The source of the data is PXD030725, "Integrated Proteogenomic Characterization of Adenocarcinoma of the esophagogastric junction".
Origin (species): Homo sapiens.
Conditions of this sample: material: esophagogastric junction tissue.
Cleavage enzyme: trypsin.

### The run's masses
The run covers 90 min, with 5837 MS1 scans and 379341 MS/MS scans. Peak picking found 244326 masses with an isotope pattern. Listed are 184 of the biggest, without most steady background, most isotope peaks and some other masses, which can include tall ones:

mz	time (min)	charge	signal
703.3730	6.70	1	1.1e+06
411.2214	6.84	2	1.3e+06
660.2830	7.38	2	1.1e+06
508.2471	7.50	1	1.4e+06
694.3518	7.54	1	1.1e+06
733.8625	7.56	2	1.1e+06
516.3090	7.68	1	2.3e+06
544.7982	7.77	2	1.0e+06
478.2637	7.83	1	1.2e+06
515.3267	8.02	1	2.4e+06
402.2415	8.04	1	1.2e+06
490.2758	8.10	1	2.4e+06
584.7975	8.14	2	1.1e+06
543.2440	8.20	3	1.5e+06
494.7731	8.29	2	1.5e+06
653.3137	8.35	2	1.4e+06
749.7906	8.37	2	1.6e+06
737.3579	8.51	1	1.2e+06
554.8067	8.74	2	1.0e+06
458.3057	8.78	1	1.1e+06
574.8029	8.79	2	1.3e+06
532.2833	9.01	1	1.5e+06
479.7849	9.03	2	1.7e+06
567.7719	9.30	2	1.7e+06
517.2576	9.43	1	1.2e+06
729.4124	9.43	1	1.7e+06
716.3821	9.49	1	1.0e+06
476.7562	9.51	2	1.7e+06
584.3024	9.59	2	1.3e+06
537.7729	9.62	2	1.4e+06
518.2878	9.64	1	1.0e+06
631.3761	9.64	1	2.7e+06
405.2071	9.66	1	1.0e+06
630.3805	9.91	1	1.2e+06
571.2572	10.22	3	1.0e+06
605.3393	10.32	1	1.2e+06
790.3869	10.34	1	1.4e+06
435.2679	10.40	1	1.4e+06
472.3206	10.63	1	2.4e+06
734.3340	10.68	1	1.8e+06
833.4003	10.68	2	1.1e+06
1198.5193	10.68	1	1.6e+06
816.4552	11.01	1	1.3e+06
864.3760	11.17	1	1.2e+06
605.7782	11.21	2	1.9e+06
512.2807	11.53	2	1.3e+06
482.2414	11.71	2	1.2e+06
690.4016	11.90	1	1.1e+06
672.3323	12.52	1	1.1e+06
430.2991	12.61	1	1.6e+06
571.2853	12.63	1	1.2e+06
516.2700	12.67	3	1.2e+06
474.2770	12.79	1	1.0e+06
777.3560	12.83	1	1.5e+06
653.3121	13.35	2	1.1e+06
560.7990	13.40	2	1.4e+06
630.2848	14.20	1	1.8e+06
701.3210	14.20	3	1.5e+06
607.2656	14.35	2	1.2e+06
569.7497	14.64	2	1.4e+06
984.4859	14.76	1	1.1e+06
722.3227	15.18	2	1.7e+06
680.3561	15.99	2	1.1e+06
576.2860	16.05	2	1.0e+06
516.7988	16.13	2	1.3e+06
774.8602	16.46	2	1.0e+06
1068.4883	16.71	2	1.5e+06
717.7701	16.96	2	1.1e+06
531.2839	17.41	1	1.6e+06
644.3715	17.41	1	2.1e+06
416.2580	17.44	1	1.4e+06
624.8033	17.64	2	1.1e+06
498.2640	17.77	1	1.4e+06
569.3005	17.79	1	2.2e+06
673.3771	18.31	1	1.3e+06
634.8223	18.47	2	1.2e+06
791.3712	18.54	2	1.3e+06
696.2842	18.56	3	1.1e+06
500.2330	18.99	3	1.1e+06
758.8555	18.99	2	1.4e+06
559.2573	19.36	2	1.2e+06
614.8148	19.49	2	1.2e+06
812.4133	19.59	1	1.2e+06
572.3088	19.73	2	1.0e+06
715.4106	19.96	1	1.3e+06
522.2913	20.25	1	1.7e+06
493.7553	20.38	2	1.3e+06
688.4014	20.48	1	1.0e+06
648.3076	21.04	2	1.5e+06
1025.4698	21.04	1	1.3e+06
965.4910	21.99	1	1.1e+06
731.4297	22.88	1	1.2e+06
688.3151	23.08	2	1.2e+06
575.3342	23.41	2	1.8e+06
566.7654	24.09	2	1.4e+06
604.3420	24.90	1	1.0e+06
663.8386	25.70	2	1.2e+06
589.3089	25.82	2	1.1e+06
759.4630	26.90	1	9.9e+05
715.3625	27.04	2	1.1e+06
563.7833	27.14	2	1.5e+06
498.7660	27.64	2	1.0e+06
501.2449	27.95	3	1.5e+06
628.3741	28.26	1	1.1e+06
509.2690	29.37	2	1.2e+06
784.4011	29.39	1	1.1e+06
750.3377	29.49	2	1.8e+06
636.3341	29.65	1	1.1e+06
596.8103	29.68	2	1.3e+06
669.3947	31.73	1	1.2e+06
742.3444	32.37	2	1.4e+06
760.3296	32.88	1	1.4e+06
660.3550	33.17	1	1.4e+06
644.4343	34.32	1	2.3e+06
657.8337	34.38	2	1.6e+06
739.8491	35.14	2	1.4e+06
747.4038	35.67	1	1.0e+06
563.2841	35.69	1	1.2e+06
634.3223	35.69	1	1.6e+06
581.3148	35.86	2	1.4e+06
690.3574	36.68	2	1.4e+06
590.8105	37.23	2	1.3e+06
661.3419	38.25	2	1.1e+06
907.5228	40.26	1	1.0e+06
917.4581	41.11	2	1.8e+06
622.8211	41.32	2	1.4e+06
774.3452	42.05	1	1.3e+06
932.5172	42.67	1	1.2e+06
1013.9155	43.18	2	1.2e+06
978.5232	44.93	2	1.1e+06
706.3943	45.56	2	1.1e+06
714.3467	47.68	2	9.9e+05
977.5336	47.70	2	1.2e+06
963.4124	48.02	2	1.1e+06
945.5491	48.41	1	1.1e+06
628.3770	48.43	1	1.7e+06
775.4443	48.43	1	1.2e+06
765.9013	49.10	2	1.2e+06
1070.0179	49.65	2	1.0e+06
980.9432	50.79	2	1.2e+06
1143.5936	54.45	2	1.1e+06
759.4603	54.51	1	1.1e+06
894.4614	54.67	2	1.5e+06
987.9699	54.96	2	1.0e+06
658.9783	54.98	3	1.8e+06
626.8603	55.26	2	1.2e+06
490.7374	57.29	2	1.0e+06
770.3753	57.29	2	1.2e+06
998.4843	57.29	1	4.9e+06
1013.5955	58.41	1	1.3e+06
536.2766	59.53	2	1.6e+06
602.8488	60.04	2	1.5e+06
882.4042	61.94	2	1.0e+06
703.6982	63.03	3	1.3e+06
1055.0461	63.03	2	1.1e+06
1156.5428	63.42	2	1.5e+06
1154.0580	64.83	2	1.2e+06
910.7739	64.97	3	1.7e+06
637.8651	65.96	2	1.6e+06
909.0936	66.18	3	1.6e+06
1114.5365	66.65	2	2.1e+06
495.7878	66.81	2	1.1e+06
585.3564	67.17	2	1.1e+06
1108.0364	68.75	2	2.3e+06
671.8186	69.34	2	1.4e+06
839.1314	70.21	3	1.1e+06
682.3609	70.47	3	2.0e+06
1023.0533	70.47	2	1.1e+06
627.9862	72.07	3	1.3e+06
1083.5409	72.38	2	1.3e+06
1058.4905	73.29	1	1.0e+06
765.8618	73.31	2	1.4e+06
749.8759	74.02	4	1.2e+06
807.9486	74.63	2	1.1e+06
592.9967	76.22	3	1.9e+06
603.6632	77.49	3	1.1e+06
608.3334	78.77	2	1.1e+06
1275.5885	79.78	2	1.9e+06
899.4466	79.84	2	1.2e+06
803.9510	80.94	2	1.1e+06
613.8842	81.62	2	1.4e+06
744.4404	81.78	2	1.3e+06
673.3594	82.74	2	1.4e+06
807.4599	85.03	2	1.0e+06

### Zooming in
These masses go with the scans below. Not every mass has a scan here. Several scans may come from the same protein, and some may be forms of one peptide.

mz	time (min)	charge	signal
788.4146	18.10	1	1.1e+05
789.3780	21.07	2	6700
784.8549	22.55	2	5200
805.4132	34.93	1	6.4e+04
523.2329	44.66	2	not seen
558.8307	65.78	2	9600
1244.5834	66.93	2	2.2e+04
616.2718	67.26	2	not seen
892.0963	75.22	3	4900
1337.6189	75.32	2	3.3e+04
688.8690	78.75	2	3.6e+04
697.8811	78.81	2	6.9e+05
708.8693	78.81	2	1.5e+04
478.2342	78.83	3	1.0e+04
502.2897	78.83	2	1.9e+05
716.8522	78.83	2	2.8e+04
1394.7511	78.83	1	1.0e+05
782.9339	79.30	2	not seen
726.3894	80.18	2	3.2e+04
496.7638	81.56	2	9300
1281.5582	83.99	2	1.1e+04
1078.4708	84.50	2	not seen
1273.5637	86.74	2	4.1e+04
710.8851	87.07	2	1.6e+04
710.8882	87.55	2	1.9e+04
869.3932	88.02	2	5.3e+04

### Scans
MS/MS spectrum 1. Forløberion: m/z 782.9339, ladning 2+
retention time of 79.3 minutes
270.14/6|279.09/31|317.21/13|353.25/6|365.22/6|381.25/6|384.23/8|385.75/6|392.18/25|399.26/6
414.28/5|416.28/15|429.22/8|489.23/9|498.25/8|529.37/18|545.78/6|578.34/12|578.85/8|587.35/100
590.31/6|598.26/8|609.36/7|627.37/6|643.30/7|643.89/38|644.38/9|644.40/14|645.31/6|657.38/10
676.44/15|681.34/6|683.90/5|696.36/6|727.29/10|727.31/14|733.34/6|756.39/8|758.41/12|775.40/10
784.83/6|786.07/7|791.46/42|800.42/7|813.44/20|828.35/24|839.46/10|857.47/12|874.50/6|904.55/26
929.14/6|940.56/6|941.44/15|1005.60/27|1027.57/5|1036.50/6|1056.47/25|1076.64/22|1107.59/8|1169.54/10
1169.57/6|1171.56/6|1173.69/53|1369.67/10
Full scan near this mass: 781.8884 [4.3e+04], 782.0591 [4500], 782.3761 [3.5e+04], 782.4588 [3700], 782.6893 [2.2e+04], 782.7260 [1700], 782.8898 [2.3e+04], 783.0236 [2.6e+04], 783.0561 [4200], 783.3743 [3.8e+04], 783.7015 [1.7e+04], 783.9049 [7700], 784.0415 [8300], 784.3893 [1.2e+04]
Proposed sequence: YDLPATIDFIVK(ac)K
Confidence: high, 85%
Protein: Gastric triacylglycerol lipase (LIPF, P07098)
Marked peaks: internal PAT = 270.14, b2 = 279.09, y2 = 317.21, b3 = 392.18, y3-NH3 = 399.26, y3 = 416.28, b4 = 489.23, internal PATID = 498.25, y4 = 529.37, y10-H2O^2+ = 578.34, y10^2+ = 587.35, b6-H2O = 643.30, y11^2+ = 643.89, y5 = 676.44, b7-H2O = 756.39, y6 = 791.46, y7 = 904.55, y8 = 1005.60, b9 = 1036.50, y9 = 1076.64, y10 = 1173.69

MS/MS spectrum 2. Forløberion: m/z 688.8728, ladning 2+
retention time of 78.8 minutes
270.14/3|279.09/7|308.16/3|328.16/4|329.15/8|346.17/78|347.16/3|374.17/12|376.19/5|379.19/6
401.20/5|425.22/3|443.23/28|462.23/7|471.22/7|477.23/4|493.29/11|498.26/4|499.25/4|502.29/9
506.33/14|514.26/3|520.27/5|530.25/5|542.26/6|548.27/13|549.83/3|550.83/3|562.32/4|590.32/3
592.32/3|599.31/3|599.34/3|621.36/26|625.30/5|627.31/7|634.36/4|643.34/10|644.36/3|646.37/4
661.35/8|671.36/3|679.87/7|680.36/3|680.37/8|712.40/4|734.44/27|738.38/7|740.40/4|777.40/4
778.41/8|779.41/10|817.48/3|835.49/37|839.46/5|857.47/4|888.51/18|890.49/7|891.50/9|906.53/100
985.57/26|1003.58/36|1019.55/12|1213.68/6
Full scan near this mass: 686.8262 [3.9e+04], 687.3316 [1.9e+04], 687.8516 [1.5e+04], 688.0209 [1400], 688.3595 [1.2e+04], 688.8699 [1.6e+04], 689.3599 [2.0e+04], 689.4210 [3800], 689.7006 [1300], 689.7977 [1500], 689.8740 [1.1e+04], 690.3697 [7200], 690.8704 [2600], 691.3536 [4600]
Proposed sequence: YD(-h2o)LPATIDFIVK
Confidence: low, 45%
Protein: Gastric triacylglycerol lipase (LIPF, P07098), if the peptide is right
Marked peaks: internal D(-h2o)LP = 308.16, a3 = 346.17, b3 = 374.17, internal D(-h2o)LPA = 379.19, internal ATID = 401.20, a4 = 443.23, b4 = 471.22, internal TIDF = 477.23, y9-H2O^2+ = 493.29, internal PATID = 498.26, y9^2+ = 502.29, y4 = 506.33, a5 = 514.26, b5 = 542.26, y10-H2O^2+ = 549.83, y5 = 621.36, b6-H2O = 625.30, precursor-H2O^2+ = 679.87, precursor-NH3^2+ = 680.36, precursor-H2O^2+ iso1 = 680.37, y6 = 734.44, b7-H2O = 738.38, y7-H2O = 817.48, y7 = 835.49, y8-H2O = 888.51, y8 = 906.53, y9-H2O = 985.57, y9 = 1003.58, y11 = 1213.68

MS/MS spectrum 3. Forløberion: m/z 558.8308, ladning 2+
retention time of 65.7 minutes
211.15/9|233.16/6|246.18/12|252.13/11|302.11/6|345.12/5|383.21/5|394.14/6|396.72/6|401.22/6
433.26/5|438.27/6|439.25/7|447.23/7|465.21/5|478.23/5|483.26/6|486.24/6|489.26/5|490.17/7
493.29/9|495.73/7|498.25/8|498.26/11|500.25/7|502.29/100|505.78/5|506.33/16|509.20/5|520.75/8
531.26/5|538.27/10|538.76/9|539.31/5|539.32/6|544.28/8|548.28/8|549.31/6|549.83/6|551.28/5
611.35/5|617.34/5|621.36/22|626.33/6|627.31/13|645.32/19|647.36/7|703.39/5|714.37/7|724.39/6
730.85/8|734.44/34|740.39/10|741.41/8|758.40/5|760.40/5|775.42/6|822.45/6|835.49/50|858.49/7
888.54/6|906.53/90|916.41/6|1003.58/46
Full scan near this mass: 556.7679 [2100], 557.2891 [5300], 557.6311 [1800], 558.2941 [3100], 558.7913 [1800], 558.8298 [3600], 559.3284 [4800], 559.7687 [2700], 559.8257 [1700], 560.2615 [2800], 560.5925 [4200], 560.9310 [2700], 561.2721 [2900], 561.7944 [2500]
Proposed sequence: LPATIDFIVK
Confidence: very high, 99%
Protein: Gastric triacylglycerol lipase (LIPF, P07098)
Marked peaks: y2 = 246.18, y9-H2O^2+ = 493.29, internal PATID = 498.26, y9^2+ = 502.29, y4 = 506.33, precursor-H2O^2+ = 549.83, y5 = 621.36, internal PATIDF = 645.32, y6 = 734.44, b7-H2O = 740.39, b7 = 758.40, y7 = 835.49, y8 = 906.53, y9 = 1003.58

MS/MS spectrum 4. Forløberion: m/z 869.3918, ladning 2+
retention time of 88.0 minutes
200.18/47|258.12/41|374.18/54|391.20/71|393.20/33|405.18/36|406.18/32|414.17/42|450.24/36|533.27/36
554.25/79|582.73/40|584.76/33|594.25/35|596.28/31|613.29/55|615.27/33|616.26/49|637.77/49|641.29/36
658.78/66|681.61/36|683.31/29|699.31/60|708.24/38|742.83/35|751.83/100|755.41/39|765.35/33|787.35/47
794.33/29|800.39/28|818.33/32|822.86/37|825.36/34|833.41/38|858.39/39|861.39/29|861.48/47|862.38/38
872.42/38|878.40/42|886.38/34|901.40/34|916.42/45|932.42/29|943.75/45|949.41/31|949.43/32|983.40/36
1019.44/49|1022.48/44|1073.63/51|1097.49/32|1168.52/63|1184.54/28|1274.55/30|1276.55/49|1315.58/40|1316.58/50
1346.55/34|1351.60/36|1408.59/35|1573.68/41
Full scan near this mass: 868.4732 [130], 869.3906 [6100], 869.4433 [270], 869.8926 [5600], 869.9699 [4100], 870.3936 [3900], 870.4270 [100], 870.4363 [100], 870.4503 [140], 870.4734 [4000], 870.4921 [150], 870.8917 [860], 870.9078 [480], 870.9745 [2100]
Proposed sequence: NLYYSPDSVEFWAF
Confidence: high, 85%
Protein: Gastric triacylglycerol lipase (LIPF, P07098)
Marked peaks: b3 = 391.20, b4 = 554.25, b5 = 641.29, y5 = 699.31, y9 = 1097.49, b10 = 1168.52, y10 = 1184.54, b11 = 1315.58, b11 iso1 = 1316.58

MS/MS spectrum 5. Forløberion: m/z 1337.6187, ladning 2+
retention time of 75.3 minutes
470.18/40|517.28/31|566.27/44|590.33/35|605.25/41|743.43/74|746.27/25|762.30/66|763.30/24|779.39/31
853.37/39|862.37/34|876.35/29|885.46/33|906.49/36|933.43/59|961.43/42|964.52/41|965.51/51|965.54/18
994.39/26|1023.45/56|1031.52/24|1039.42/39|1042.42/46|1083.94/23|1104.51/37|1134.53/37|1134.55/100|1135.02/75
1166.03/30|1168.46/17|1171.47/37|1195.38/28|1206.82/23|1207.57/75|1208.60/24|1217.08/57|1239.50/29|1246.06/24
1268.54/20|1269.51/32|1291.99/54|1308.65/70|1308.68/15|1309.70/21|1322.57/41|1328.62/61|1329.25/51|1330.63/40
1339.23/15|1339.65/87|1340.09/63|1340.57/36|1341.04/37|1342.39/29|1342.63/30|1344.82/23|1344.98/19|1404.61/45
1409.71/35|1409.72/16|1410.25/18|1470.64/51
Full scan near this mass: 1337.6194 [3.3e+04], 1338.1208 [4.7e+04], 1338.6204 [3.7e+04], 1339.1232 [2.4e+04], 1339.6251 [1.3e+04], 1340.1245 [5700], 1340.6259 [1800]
Proposed sequence: WGYPNEEYEVVTEDGYILEVNR
Confidence: moderate, 70%
Protein: Gastric triacylglycerol lipase (LIPF, P07098), if the peptide is right
Marked peaks: y4 = 517.28, y6 = 743.43, b7 = 876.35, y7 = 906.49, b8 = 1039.42, y19^2+ = 1134.53, b9 = 1168.46, y10 = 1207.57, y11 = 1308.65, precursor-H2O^2+ = 1328.62

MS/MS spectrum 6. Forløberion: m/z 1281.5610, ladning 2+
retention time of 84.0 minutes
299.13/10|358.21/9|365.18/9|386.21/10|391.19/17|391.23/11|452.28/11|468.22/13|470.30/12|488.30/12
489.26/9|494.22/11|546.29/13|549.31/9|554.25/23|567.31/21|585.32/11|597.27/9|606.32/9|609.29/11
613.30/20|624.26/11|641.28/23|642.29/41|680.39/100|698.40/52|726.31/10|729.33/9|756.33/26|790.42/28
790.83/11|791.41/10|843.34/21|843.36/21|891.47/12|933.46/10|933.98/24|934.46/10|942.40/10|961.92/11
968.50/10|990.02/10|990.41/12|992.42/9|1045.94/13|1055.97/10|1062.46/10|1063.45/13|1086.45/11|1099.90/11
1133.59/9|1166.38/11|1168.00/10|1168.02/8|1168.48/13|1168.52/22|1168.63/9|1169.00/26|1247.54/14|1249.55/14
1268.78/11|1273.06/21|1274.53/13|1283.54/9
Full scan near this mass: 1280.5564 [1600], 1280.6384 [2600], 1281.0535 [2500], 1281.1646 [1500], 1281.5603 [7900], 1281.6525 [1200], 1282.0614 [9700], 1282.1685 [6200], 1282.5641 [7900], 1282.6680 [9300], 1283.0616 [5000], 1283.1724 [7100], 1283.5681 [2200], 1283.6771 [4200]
Against scan 4, the neutral mass is about 824.34 Da heavier. The peaks in common include scan 4's b3, b4, b5 and b10.
Proposed sequence: NLYYSPDSVEFWAFSFDEM(ox)AK
Confidence: very high, 99%
Protein: Gastric triacylglycerol lipase (LIPF, P07098)
Marked peaks: y3 = 365.18, b3 = 391.19, y4 = 494.22, b4 = 554.25, y10^2+ = 624.26, b5 = 641.28, y6 = 756.33, y7 = 843.36, y8 = 990.41, y18^2+ = 1086.45, y19^2+ = 1168.00, b10 = 1168.52, y10 = 1247.54, precursor-CH4SO^2+ = 1249.55, precursor-NH3^2+ = 1273.06

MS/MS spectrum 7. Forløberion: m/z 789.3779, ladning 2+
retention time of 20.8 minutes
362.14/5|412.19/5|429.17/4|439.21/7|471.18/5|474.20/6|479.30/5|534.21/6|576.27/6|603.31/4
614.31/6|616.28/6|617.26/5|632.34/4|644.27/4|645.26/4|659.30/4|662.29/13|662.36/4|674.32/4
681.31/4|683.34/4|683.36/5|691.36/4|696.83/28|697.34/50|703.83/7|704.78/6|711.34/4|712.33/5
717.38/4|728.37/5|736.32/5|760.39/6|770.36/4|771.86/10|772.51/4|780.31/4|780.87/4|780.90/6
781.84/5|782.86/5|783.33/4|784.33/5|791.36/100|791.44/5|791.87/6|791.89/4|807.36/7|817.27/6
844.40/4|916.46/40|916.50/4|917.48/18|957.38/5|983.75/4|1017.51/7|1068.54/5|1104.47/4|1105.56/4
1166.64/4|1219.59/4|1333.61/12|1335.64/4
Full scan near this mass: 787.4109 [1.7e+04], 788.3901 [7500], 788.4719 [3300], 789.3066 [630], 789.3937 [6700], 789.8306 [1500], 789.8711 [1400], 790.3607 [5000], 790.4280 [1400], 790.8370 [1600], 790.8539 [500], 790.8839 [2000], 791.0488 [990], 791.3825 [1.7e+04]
Proposed sequence: no peptide assigned

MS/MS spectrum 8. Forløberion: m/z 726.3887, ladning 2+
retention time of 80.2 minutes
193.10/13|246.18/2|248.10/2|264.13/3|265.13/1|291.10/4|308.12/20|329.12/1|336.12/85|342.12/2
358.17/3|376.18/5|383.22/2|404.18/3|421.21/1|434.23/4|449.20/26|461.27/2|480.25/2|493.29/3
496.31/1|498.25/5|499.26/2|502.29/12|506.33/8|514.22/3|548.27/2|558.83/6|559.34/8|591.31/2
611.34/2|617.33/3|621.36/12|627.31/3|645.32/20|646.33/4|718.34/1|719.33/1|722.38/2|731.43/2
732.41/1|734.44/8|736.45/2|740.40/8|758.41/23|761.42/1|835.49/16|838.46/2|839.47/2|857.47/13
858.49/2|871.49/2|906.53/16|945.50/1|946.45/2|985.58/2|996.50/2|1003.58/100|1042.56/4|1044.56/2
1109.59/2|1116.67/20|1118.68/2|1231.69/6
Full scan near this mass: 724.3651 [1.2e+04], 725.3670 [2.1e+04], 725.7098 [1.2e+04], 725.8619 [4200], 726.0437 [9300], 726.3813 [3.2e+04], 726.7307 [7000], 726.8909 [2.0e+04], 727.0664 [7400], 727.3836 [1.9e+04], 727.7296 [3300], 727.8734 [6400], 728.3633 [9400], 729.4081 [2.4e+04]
Against scan 3, the neutral mass is about 335.12 Da heavier. Shared peaks include scan 3's y2, y4, y5, y6, y7, y8, y9 and y9^2+.
Proposed sequence: (cam)-YDLPATIDFIVK
Confidence: high, 85%
Protein: Gastric triacylglycerol lipase (LIPF, P07098)
Marked peaks: a1 = 193.10, y2 = 246.18, a2 = 308.12, b2 = 336.12, internal IDF = 376.18, a3 = 421.21, b3 = 449.20, y9-H2O^2+ = 493.29, internal PATID = 498.25, y9^2+ = 502.29, y4 = 506.33, y10^2+ = 558.83, y10^2+ iso1 = 559.34, y5 = 621.36, internal PATIDF = 645.32, b6 = 718.34, y6 = 734.44, y7 = 835.49, y8 = 906.53, b8 = 946.45, y9-H2O = 985.58, y9 = 1003.58, y10 = 1116.67, y11 = 1231.69

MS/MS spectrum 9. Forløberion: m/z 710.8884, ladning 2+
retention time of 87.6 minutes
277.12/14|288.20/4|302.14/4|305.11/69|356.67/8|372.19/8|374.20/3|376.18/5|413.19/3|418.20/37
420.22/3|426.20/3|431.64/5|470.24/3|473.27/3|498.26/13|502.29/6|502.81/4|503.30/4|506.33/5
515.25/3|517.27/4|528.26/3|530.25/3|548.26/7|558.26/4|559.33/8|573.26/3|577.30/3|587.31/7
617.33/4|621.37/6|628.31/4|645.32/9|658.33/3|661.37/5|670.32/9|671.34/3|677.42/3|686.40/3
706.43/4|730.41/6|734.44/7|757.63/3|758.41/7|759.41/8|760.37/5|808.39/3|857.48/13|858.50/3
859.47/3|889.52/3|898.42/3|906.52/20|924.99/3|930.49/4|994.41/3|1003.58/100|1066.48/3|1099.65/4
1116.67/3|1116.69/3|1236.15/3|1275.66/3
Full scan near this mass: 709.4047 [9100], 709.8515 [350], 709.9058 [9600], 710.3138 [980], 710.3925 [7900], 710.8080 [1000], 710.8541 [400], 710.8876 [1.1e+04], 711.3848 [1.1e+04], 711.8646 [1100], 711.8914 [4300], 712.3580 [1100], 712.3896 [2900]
Compared with scan 8, the neutral mass is about 31.00 Da lighter. Recurring here: that scan's y4, y5, y6, y8, y9, y9^2+ and y10. Shifted by that mass: that scan's b2 to 305.11, b3 to 418.20.
Proposed sequence: (+26)-YDLPATIDFIVK
Confidence: high, 90%
Protein: Gastric triacylglycerol lipase (LIPF, P07098)
Marked peaks: a2 = 277.12, b2 = 305.11, internal IDF = 376.18, b3 = 418.20, internal PATID = 498.26, y9^2+ = 502.29, y4 = 506.33, b4 = 515.25, y5 = 621.37, internal PATIDF = 645.32, y6 = 734.44, y8 = 906.52, y9 = 1003.58, y10-NH3 = 1099.65, y10 = 1116.67

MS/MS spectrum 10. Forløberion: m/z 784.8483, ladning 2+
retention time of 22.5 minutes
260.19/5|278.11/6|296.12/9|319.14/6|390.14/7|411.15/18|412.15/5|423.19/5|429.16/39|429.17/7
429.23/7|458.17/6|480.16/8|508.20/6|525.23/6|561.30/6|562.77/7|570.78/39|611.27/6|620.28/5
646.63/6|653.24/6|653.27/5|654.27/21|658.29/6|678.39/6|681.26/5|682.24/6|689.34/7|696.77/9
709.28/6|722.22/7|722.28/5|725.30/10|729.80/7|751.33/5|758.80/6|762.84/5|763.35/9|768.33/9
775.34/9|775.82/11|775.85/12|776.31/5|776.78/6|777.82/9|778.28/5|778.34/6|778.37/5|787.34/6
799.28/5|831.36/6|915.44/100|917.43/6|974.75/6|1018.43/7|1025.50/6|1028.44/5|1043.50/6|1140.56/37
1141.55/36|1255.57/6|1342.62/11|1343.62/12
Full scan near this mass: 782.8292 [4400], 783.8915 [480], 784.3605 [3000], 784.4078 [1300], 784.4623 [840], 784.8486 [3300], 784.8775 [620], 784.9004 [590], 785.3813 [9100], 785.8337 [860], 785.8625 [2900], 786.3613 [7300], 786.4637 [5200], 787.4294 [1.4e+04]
Proposed sequence: (+26)-EASDPQPEEADGGLK
Confidence: high, 85%
Protein: F-actin-capping protein subunit alpha-1 (CAPZA1, P52907)
Marked peaks: y2 = 260.19, b3-H2O = 296.12, b4-H2O = 411.15, b4 = 429.16, b5-H2O = 508.20, y11^2+ = 570.78, b6 = 654.27, y7 = 689.34, b7 = 751.33, precursor-H2O^2+ = 775.85, y9 = 915.44, y10-H2O = 1025.50, y10 = 1043.50, y11 = 1140.56, y12 = 1255.57, y13 = 1342.62, y13 iso1 = 1343.62

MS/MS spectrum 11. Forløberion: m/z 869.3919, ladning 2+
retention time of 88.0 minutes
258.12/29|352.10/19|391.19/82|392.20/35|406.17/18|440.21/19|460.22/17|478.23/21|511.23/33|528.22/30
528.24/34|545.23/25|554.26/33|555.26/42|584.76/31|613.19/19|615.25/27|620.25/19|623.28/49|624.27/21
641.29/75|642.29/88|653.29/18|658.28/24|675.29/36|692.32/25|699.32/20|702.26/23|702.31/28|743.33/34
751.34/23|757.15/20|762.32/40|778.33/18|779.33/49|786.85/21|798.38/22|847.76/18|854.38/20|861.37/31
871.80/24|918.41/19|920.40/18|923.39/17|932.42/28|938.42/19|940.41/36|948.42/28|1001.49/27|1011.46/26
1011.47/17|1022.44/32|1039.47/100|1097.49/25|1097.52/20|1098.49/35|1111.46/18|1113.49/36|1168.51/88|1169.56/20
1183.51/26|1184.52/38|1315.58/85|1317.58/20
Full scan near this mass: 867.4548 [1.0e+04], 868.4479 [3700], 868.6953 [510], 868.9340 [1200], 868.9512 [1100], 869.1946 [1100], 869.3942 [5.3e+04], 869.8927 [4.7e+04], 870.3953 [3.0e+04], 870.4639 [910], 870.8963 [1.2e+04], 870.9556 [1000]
Same precursor as scan 4 and at about the same time. The peaks in common include that scan's b3, b4, b5, b10, b11, y5, y9 and y10.
Proposed sequence: NLYYSPDSVEFWAF
Confidence: very high, 99%
Protein: Gastric triacylglycerol lipase (LIPF, P07098)
Marked peaks: b3 = 391.19, b4 = 554.26, b5-H2O = 623.28, b5-NH3 = 624.27, b5 = 641.29, y5 = 699.32, y6 = 798.38, b8-NH3 = 923.39, b8 = 940.41, a9 = 1011.47, b9-NH3 = 1022.44, b9 = 1039.47, y9 = 1097.49, b10 = 1168.51, y10 = 1184.52, b11 = 1315.58

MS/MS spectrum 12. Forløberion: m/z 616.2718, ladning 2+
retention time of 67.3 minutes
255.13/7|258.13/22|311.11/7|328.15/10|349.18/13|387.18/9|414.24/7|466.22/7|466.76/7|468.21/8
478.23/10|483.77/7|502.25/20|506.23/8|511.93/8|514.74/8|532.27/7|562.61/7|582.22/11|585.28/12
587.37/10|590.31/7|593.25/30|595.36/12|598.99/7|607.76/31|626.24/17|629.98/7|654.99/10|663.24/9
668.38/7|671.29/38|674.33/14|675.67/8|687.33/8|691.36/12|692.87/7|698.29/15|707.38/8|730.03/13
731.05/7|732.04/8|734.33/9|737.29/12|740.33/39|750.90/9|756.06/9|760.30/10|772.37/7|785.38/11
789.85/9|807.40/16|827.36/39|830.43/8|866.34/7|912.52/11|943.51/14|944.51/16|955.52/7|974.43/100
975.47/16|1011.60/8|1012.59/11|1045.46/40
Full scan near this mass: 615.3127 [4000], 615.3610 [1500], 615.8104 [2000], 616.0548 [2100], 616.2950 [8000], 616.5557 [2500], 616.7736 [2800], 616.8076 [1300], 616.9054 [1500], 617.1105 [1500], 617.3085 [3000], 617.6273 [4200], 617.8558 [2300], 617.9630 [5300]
Proposed sequence: WAFSFDEMAK
Confidence: very high, 99%
Protein: Gastric triacylglycerol lipase (LIPF, P07098) (or a close relative)
Marked peaks: b2 = 258.13, y3 = 349.18, b3-H2O = 387.18, y4 = 478.23, y5 = 593.25, precursor-NH3^2+ = 607.76, y6 = 740.33, y7 = 827.36, y8 = 974.43, y9 = 1045.46

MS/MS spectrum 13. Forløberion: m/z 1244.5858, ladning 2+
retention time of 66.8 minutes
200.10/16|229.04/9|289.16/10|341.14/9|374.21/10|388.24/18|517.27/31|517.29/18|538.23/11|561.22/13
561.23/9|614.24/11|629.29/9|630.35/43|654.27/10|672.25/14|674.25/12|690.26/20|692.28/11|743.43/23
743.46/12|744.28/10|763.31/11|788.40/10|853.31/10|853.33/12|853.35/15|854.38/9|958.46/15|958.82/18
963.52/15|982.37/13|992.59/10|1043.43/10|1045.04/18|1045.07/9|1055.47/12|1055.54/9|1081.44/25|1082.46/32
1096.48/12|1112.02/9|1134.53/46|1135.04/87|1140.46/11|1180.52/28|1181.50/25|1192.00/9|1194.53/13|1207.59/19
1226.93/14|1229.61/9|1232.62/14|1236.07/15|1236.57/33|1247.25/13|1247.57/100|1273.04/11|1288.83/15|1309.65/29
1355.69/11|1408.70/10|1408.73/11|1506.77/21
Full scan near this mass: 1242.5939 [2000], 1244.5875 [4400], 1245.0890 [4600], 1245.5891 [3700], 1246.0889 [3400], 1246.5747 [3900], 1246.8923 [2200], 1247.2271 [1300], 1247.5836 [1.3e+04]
Proposed sequence: GYPNEEYEVVTEDGYILEVNR
Confidence: very high, 99%
Protein: Gastric triacylglycerol lipase (LIPF, P07098)
Marked peaks: y2 = 289.16, y4 = 517.27, b5 = 561.23, y5 = 630.35, b6 = 690.26, y6 = 743.43, b7 = 853.33, y8 = 963.52, b8 = 982.37, b9 = 1081.44, y19^2+ = 1134.53, y19^2+ iso1 = 1135.04, b10 = 1180.52, y10 = 1207.59, precursor-NH3^2+ = 1236.07, precursor-NH3^2+ iso1 = 1236.57, y13 = 1506.77

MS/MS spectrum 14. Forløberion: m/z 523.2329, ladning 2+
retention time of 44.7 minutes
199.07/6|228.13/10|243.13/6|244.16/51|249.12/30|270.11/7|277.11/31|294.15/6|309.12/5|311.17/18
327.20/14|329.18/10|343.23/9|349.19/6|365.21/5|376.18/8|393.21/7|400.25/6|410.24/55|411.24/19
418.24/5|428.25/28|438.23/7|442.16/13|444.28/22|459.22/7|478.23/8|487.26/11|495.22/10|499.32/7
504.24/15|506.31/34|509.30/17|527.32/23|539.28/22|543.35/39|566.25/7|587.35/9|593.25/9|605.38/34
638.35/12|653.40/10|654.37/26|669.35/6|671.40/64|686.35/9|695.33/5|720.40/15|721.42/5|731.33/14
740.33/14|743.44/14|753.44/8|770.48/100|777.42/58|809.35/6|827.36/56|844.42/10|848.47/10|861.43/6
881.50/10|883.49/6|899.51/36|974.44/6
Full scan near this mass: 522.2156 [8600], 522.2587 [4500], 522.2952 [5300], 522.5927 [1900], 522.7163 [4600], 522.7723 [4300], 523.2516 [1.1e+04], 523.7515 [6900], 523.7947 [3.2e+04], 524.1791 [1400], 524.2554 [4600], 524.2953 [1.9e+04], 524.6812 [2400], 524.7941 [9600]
Relative to scan 12, the neutral mass is about 186.08 Da lighter. Shared peaks include that scan's y3, y4, y5, y6, y7 and y8.
Proposed sequence: AFSFDEMAK
Confidence: high, 90%
Protein: Gastric triacylglycerol lipase (LIPF, P07098) (or a close relative)
Marked peaks: y3 = 349.19, y4 = 478.23, y5 = 593.25, y6 = 740.33, y7-H2O = 809.35, y7 = 827.36, y8 = 974.44

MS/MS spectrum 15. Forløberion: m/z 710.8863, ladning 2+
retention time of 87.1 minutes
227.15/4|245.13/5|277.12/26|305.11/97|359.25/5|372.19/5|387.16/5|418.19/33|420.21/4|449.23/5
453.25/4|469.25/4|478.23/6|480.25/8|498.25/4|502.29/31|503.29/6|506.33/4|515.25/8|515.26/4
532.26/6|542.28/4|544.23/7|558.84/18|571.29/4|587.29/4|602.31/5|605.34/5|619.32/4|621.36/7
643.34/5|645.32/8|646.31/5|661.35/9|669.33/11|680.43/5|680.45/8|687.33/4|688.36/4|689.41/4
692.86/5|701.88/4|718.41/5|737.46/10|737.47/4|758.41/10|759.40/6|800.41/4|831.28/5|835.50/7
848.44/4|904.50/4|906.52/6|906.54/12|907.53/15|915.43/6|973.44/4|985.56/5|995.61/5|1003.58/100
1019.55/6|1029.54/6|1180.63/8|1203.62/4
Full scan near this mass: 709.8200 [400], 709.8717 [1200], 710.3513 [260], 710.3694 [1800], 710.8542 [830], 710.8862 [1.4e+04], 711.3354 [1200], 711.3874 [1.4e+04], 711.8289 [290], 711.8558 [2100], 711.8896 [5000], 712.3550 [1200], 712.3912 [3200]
Same precursor as scan 9. The peaks in common include scan 9's b2, b3, b4, y4, y5, y8, y9 and y9^2+.
Proposed sequence: (+26)-YDLPATIDFIVK
Confidence: high, 90%
Protein: Gastric triacylglycerol lipase (LIPF, P07098)
Marked peaks: a2 = 277.12, b2 = 305.11, b3 = 418.19, y9^2+ = 502.29, y4 = 506.33, b4 = 515.25, y10^2+ = 558.84, y5 = 621.36, internal PATIDF = 645.32, b6-H2O = 669.33, b6 = 687.33, precursor-H2O^2+ = 701.88, b7 = 800.41, y7 = 835.50, y8 = 906.52, b8 = 915.43, y9-H2O = 985.56, y9 = 1003.58

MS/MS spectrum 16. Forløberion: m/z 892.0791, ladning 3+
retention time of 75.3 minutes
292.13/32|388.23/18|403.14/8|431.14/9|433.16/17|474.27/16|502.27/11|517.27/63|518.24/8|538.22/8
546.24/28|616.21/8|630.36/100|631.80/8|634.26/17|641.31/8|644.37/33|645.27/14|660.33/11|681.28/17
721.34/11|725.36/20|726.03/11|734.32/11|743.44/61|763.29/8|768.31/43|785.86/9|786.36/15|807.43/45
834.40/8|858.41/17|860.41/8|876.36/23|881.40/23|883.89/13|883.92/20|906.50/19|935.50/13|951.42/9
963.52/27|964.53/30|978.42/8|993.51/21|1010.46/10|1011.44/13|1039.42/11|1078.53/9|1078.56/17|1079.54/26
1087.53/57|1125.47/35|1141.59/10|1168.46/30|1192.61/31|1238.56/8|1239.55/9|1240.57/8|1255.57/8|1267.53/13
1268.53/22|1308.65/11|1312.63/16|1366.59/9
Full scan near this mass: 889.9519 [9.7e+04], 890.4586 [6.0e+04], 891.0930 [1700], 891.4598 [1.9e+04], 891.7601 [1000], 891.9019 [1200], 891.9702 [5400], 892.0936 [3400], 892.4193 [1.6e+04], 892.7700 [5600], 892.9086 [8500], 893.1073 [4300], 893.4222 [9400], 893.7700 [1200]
Against scan 13, the neutral mass is about 186.06 Da heavier. The peaks in common include that scan's y4, y5, y6 and y8. Shifted by that mass: that scan's b8 to 1168.46 (b9 here), b10 to 1366.59 (b11 here).
Proposed sequence: WGYPNEEYEVVTEDGYILEVNR
Confidence: very high, 99%
Protein: Gastric triacylglycerol lipase (LIPF, P07098)
Marked peaks: y3 = 388.23, internal TEDG = 403.14, y4 = 517.27, y5 = 630.36, y6 = 743.44, b7 = 876.36, y7 = 906.50, y8 = 963.52, y8 iso1 = 964.53, b8 = 1039.42, y9 = 1078.56, b9 = 1168.46, b10 = 1267.53, y11 = 1308.65, b11 = 1366.59

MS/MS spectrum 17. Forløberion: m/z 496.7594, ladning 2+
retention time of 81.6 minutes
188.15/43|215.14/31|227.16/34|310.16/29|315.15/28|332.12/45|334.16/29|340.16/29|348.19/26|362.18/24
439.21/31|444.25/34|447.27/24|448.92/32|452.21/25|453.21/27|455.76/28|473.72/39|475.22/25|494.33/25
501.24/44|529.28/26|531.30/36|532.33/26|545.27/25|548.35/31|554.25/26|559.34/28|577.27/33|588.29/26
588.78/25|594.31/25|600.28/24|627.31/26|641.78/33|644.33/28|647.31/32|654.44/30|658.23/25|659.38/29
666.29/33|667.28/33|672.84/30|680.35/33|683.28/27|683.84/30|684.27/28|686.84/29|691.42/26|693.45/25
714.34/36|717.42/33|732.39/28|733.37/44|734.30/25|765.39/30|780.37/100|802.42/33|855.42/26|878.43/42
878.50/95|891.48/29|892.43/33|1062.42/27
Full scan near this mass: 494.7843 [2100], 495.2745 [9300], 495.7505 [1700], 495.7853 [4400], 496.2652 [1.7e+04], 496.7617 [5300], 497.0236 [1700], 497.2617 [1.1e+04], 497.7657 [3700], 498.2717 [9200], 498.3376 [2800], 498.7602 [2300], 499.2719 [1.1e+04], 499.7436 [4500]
Proposed sequence: unassigned

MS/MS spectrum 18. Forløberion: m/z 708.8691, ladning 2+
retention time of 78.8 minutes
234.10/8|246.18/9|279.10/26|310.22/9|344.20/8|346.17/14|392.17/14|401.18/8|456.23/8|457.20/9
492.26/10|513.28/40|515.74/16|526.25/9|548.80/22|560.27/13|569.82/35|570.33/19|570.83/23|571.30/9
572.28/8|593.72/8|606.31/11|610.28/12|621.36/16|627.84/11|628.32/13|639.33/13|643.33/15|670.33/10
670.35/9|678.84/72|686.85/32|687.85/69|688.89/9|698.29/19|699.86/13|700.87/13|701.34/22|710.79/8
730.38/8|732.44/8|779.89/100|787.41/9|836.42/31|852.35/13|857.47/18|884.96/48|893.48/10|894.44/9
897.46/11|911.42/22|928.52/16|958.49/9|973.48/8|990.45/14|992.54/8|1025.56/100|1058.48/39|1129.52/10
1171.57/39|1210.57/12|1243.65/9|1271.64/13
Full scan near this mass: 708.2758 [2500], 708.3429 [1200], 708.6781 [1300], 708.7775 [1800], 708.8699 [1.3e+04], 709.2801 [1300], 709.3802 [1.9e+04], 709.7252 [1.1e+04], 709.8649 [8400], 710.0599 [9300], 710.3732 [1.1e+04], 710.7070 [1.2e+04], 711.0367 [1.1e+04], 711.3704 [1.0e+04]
Relative to scan 1, the neutral mass is about 148.13 Da lighter. The peaks in common include that scan's b2 and b3. Shifted by that mass, divided by the ion's charge: that scan's y6 to 643.33 (y5 here), y8 to 857.47 (y7 here), y9 to 928.52 (y8 here), y10 to 1025.56 (y9 here), y10^2+ to 513.28 (y9^2+ here).
Proposed sequence: YDLPATIDFIVK with a sodium ion in place of a proton (+21.982 Da) (unlocalised)
Confidence: high, 90%
Protein: Gastric triacylglycerol lipase (LIPF, P07098)
Marked peaks: y2 = 246.18, b2 = 279.10, b3 = 392.17, y9^2+ = 513.28, b5 = 560.27, y5 = 643.33, precursor-H2O^2+ = 699.86, y7 = 857.47, b8 = 911.42, y8 = 928.52, y9 = 1025.56, b9 = 1058.48, b10 = 1171.57

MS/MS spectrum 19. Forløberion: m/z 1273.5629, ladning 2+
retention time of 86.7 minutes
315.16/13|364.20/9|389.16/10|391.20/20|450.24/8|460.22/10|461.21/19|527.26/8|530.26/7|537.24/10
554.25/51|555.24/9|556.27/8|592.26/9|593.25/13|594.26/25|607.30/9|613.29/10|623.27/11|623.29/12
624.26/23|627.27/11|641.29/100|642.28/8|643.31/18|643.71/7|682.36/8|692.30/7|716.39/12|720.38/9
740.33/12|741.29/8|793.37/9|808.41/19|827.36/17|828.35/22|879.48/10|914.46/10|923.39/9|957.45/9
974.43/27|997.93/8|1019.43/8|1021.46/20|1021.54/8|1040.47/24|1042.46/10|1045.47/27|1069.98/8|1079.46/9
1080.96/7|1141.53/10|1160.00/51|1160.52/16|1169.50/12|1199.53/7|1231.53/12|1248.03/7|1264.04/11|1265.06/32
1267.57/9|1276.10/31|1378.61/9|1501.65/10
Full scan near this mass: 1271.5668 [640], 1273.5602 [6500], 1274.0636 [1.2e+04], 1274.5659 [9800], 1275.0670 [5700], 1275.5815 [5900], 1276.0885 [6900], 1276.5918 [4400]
Compared with scan 6, the neutral mass is about 16.00 Da lighter. Recurring here: scan 6's b3, b4 and b5. Moved by the same mass, divided by the ion's charge: that scan's y6 to 740.33, y7 to 827.36, y8 to 974.43, y10 to 1231.53, y19^2+ to 1160.00.
Proposed sequence: NLYYSPDSVEFWAFSFDEMAK
Confidence: very high, 99%
Protein: Gastric triacylglycerol lipase (LIPF, P07098)
Marked peaks: b3 = 391.20, y4-H2O = 460.22, y4-NH3 = 461.21, b4-NH3 = 537.24, b4 = 554.25, b5-H2O = 623.29, b5-NH3 = 624.26, b5 = 641.29, y6 = 740.33, y7 = 827.36, b8-NH3 = 923.39, y8 = 974.43, b9-H2O = 1021.46, y9 = 1045.47, y19^2+ = 1160.00, y10 = 1231.53, precursor-NH3^2+ = 1265.06, y11 = 1378.61, b12 = 1501.65

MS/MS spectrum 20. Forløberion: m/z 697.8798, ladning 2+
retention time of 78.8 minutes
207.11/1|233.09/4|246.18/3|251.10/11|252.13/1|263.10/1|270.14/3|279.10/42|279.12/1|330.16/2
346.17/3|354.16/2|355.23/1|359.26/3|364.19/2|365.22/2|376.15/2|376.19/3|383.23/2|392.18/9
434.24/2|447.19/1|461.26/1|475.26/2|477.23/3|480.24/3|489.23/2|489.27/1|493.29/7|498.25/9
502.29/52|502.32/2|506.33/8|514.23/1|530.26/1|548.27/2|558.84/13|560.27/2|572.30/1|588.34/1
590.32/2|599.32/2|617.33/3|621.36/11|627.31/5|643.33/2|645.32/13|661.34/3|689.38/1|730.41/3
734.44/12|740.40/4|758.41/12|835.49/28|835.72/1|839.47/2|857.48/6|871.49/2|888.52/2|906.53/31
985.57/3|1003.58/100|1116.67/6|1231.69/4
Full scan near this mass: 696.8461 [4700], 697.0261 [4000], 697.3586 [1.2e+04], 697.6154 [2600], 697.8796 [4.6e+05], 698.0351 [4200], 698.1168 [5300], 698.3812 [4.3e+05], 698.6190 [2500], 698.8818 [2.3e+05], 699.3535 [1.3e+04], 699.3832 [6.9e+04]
Compared with scan 8, this peptide measures about 57.02 Da lighter. Recurring here: that scan's y6, y7, y8, y9, y9^2+, y10, y10^2+ and y11. Shifted by that mass: that scan's b2 to 279.10, b3 to 392.18.
Proposed sequence: YDLPATIDFIVK
Confidence: very high, 99%
Protein: Gastric triacylglycerol lipase (LIPF, P07098)
Marked peaks: y2 = 246.18, a2 = 251.10, internal PAT-H2O = 252.13, internal DF = 263.10, internal PAT = 270.14, b2 = 279.10, internal TID = 330.16, y3 = 359.26, a3 = 364.19, internal IDF = 376.19, internal LPAT = 383.23, b3 = 392.18, internal DFIV = 475.26, internal TIDF = 477.23, b4 = 489.23, internal IDFI = 489.27, y9-H2O^2+ = 493.29, internal PATID = 498.25, y9^2+ = 502.29, y4 = 506.33, y10^2+ = 558.84, b5 = 560.27, y5 = 621.36, internal PATIDF = 645.32, y6 = 734.44, y7 = 835.49, y8-H2O = 888.52, y8 = 906.53, y9-H2O = 985.57, y9 = 1003.58, y10 = 1116.67, y11 = 1231.69

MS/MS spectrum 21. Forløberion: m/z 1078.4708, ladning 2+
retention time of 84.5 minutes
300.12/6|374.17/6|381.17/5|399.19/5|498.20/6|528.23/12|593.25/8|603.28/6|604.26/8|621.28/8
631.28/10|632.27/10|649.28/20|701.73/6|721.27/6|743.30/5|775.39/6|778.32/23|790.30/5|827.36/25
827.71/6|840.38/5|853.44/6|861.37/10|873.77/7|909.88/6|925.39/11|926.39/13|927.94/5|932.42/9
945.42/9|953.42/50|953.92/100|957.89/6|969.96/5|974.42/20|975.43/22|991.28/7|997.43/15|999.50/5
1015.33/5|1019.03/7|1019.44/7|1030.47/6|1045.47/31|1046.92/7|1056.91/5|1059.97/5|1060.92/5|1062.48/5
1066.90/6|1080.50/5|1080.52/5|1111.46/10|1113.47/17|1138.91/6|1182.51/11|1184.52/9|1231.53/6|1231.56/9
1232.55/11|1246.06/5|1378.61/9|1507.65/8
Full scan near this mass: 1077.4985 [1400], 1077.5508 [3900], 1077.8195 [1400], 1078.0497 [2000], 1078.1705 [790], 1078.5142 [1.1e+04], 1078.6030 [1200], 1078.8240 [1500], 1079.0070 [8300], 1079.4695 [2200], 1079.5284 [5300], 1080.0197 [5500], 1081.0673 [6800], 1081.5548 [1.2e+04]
Relative to scan 19, this peptide measures about 390.18 Da lighter. Shared peaks include that scan's y7, y8, y9 and y11. Moved by the same mass: scan 19's b12 to 1111.46 (b9 here).
Proposed sequence: YSPDSVEFWAFSFDEMAK
Confidence: high, 90%
Protein: Gastric triacylglycerol lipase (LIPF, P07098)
Marked peaks: internal SPD = 300.12, internal PDSV = 399.19, internal PDSVE = 528.23, y5 = 593.25, b6-H2O = 631.28, b6 = 649.28, b7 = 778.32, y7 = 827.36, b8 = 925.39, y16^2+ = 953.42, y16^2+ iso1 = 953.92, y8 = 974.42, y8 iso1 = 975.43, y9 = 1045.47, b9 = 1111.46, b10 = 1182.51, y10 = 1231.56, y11 = 1378.61, y12 = 1507.65

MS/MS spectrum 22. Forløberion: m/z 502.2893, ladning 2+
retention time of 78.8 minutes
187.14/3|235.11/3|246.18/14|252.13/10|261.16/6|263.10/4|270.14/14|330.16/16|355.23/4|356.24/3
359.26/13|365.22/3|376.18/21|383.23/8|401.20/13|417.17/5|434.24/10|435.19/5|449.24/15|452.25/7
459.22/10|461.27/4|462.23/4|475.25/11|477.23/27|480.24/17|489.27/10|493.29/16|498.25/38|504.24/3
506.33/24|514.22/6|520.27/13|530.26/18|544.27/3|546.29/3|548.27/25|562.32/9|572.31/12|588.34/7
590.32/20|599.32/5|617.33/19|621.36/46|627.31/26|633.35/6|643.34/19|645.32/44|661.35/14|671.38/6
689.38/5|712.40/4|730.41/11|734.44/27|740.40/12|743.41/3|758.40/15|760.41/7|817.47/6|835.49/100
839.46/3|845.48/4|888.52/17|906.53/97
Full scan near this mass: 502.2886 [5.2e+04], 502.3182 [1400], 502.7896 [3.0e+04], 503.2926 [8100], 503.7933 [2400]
Compared with scan 3, this peptide measures about 113.08 Da lighter. The peaks in common include that scan's y2, y4, y5, y6, y7 and y8. Shifted by that mass: that scan's b7 to 645.32 (b6 here).
Proposed sequence: PATIDFIVK
Confidence: very high, 99%
Protein: Gastric triacylglycerol lipase (LIPF, P07098)
Marked peaks: internal DF-CO = 235.11, y2 = 246.18, b3-H2O = 252.13, internal FI = 261.16, internal DF = 263.10, b3 = 270.14, internal TID = 330.16, a4 = 355.23, y3 = 359.26, internal IDF = 376.18, b4 = 383.23, internal ATID = 401.20, internal DFIV = 475.25, internal TIDF = 477.23, b5-H2O = 480.24, internal IDFI = 489.27, precursor-H2O^2+ = 493.29, b5 = 498.25, y4 = 506.33, a6 = 617.33, y5 = 621.36, b6-H2O = 627.31, b6 = 645.32, a7 = 730.41, y6 = 734.44, b7-H2O = 740.40, b7 = 758.40, y7-H2O = 817.47, y7 = 835.49, b8-H2O = 839.46, y8-H2O = 888.52, y8 = 906.53

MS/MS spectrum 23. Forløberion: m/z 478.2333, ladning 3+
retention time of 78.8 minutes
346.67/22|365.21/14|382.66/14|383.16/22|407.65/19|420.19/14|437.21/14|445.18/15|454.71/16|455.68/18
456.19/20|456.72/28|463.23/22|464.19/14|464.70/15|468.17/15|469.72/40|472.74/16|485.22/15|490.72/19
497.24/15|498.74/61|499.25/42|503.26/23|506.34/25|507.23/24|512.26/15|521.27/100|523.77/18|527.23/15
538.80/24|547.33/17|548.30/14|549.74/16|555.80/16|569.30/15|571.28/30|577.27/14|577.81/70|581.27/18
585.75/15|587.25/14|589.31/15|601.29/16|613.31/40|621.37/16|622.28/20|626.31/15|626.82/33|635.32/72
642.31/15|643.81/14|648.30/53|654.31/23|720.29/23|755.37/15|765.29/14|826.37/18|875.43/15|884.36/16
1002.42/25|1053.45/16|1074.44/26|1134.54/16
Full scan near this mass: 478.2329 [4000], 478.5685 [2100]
Against scan 20, this peptide measures about 37.93 Da heavier. The peaks in common include scan 20's y4. Moved by the same mass, divided by the ion's charge: that scan's y9^2+ to 521.27, y10^2+ to 577.81.
Proposed sequence: YDLPATIDFIVK with a calcium ion in place of two protons (+37.947 Da); the site is not settled
Confidence: high, 90%
Protein: Gastric triacylglycerol lipase (LIPF, P07098)
Marked peaks: y8^2+ = 472.74, y4 = 506.34, y9-H2O^2+ = 512.26, y9^2+ = 521.27, y10-NH3^2+ = 569.30, y10^2+ = 577.81, y11-H2O^2+ = 626.31, y11^2+ = 635.32, y6-NH3 = 755.37, b9 = 1074.44

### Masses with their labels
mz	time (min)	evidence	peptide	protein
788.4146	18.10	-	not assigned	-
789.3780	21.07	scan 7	not assigned	-
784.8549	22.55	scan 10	(+26)-EASDPQPEEADGGLK	CAPZA1
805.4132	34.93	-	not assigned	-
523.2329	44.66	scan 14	AFSFDEMAK	LIPF (or a close relative)
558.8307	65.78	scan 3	LPATIDFIVK	LIPF
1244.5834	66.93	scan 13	GYPNEEYEVVTEDGYILEVNR	LIPF
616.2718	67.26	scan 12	WAFSFDEMAK	LIPF (or a close relative)
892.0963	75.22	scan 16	WGYPNEEYEVVTEDGYILEVNR	LIPF
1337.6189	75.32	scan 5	WGYPNEEYEVVTEDGYILEVNR (uncertain)	LIPF, if the peptide is right
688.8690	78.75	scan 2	YD(-h2o)LPATIDFIVK (only a guess)	LIPF, if the peptide is right
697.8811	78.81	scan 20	YDLPATIDFIVK	LIPF
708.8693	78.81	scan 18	YDLPATIDFIVK plus a sodium ion in place of a proton (+21.982 Da), site not determined	LIPF
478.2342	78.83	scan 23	YDLPATIDFIVK with a calcium ion in place of two protons (+37.947 Da); the site is not settled	LIPF
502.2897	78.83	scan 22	PATIDFIVK	LIPF
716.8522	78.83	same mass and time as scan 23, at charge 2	YDLPATIDFIVK plus a calcium ion in place of two protons (+37.947 Da), site not determined	LIPF
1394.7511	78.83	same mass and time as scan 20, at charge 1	YDLPATIDFIVK	LIPF
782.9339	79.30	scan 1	YDLPATIDFIVK(ac)K	LIPF
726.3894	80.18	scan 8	(cam)-YDLPATIDFIVK	LIPF
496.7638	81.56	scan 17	not assigned	-
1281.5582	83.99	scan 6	NLYYSPDSVEFWAFSFDEM(ox)AK	LIPF
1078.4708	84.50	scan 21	YSPDSVEFWAFSFDEMAK	LIPF
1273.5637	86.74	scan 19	NLYYSPDSVEFWAFSFDEMAK	LIPF
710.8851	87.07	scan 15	(+26)-YDLPATIDFIVK	LIPF
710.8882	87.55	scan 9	(+26)-YDLPATIDFIVK	LIPF
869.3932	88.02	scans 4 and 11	NLYYSPDSVEFWAF	LIPF

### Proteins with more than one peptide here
- Scans 1, 3, 4, 6, 8, 9, 11, 12, 13, 14, 15, 16, 18, 19, 20, 21, 22 and 23: 11 peptides of Gastric triacylglycerol lipase (LIPF, P07098). These scans cover residues 42-63 and 127-160 of its 398 residues. 2 of the peptides could also come from a close relative. Scans 2 and 5 may belong here too.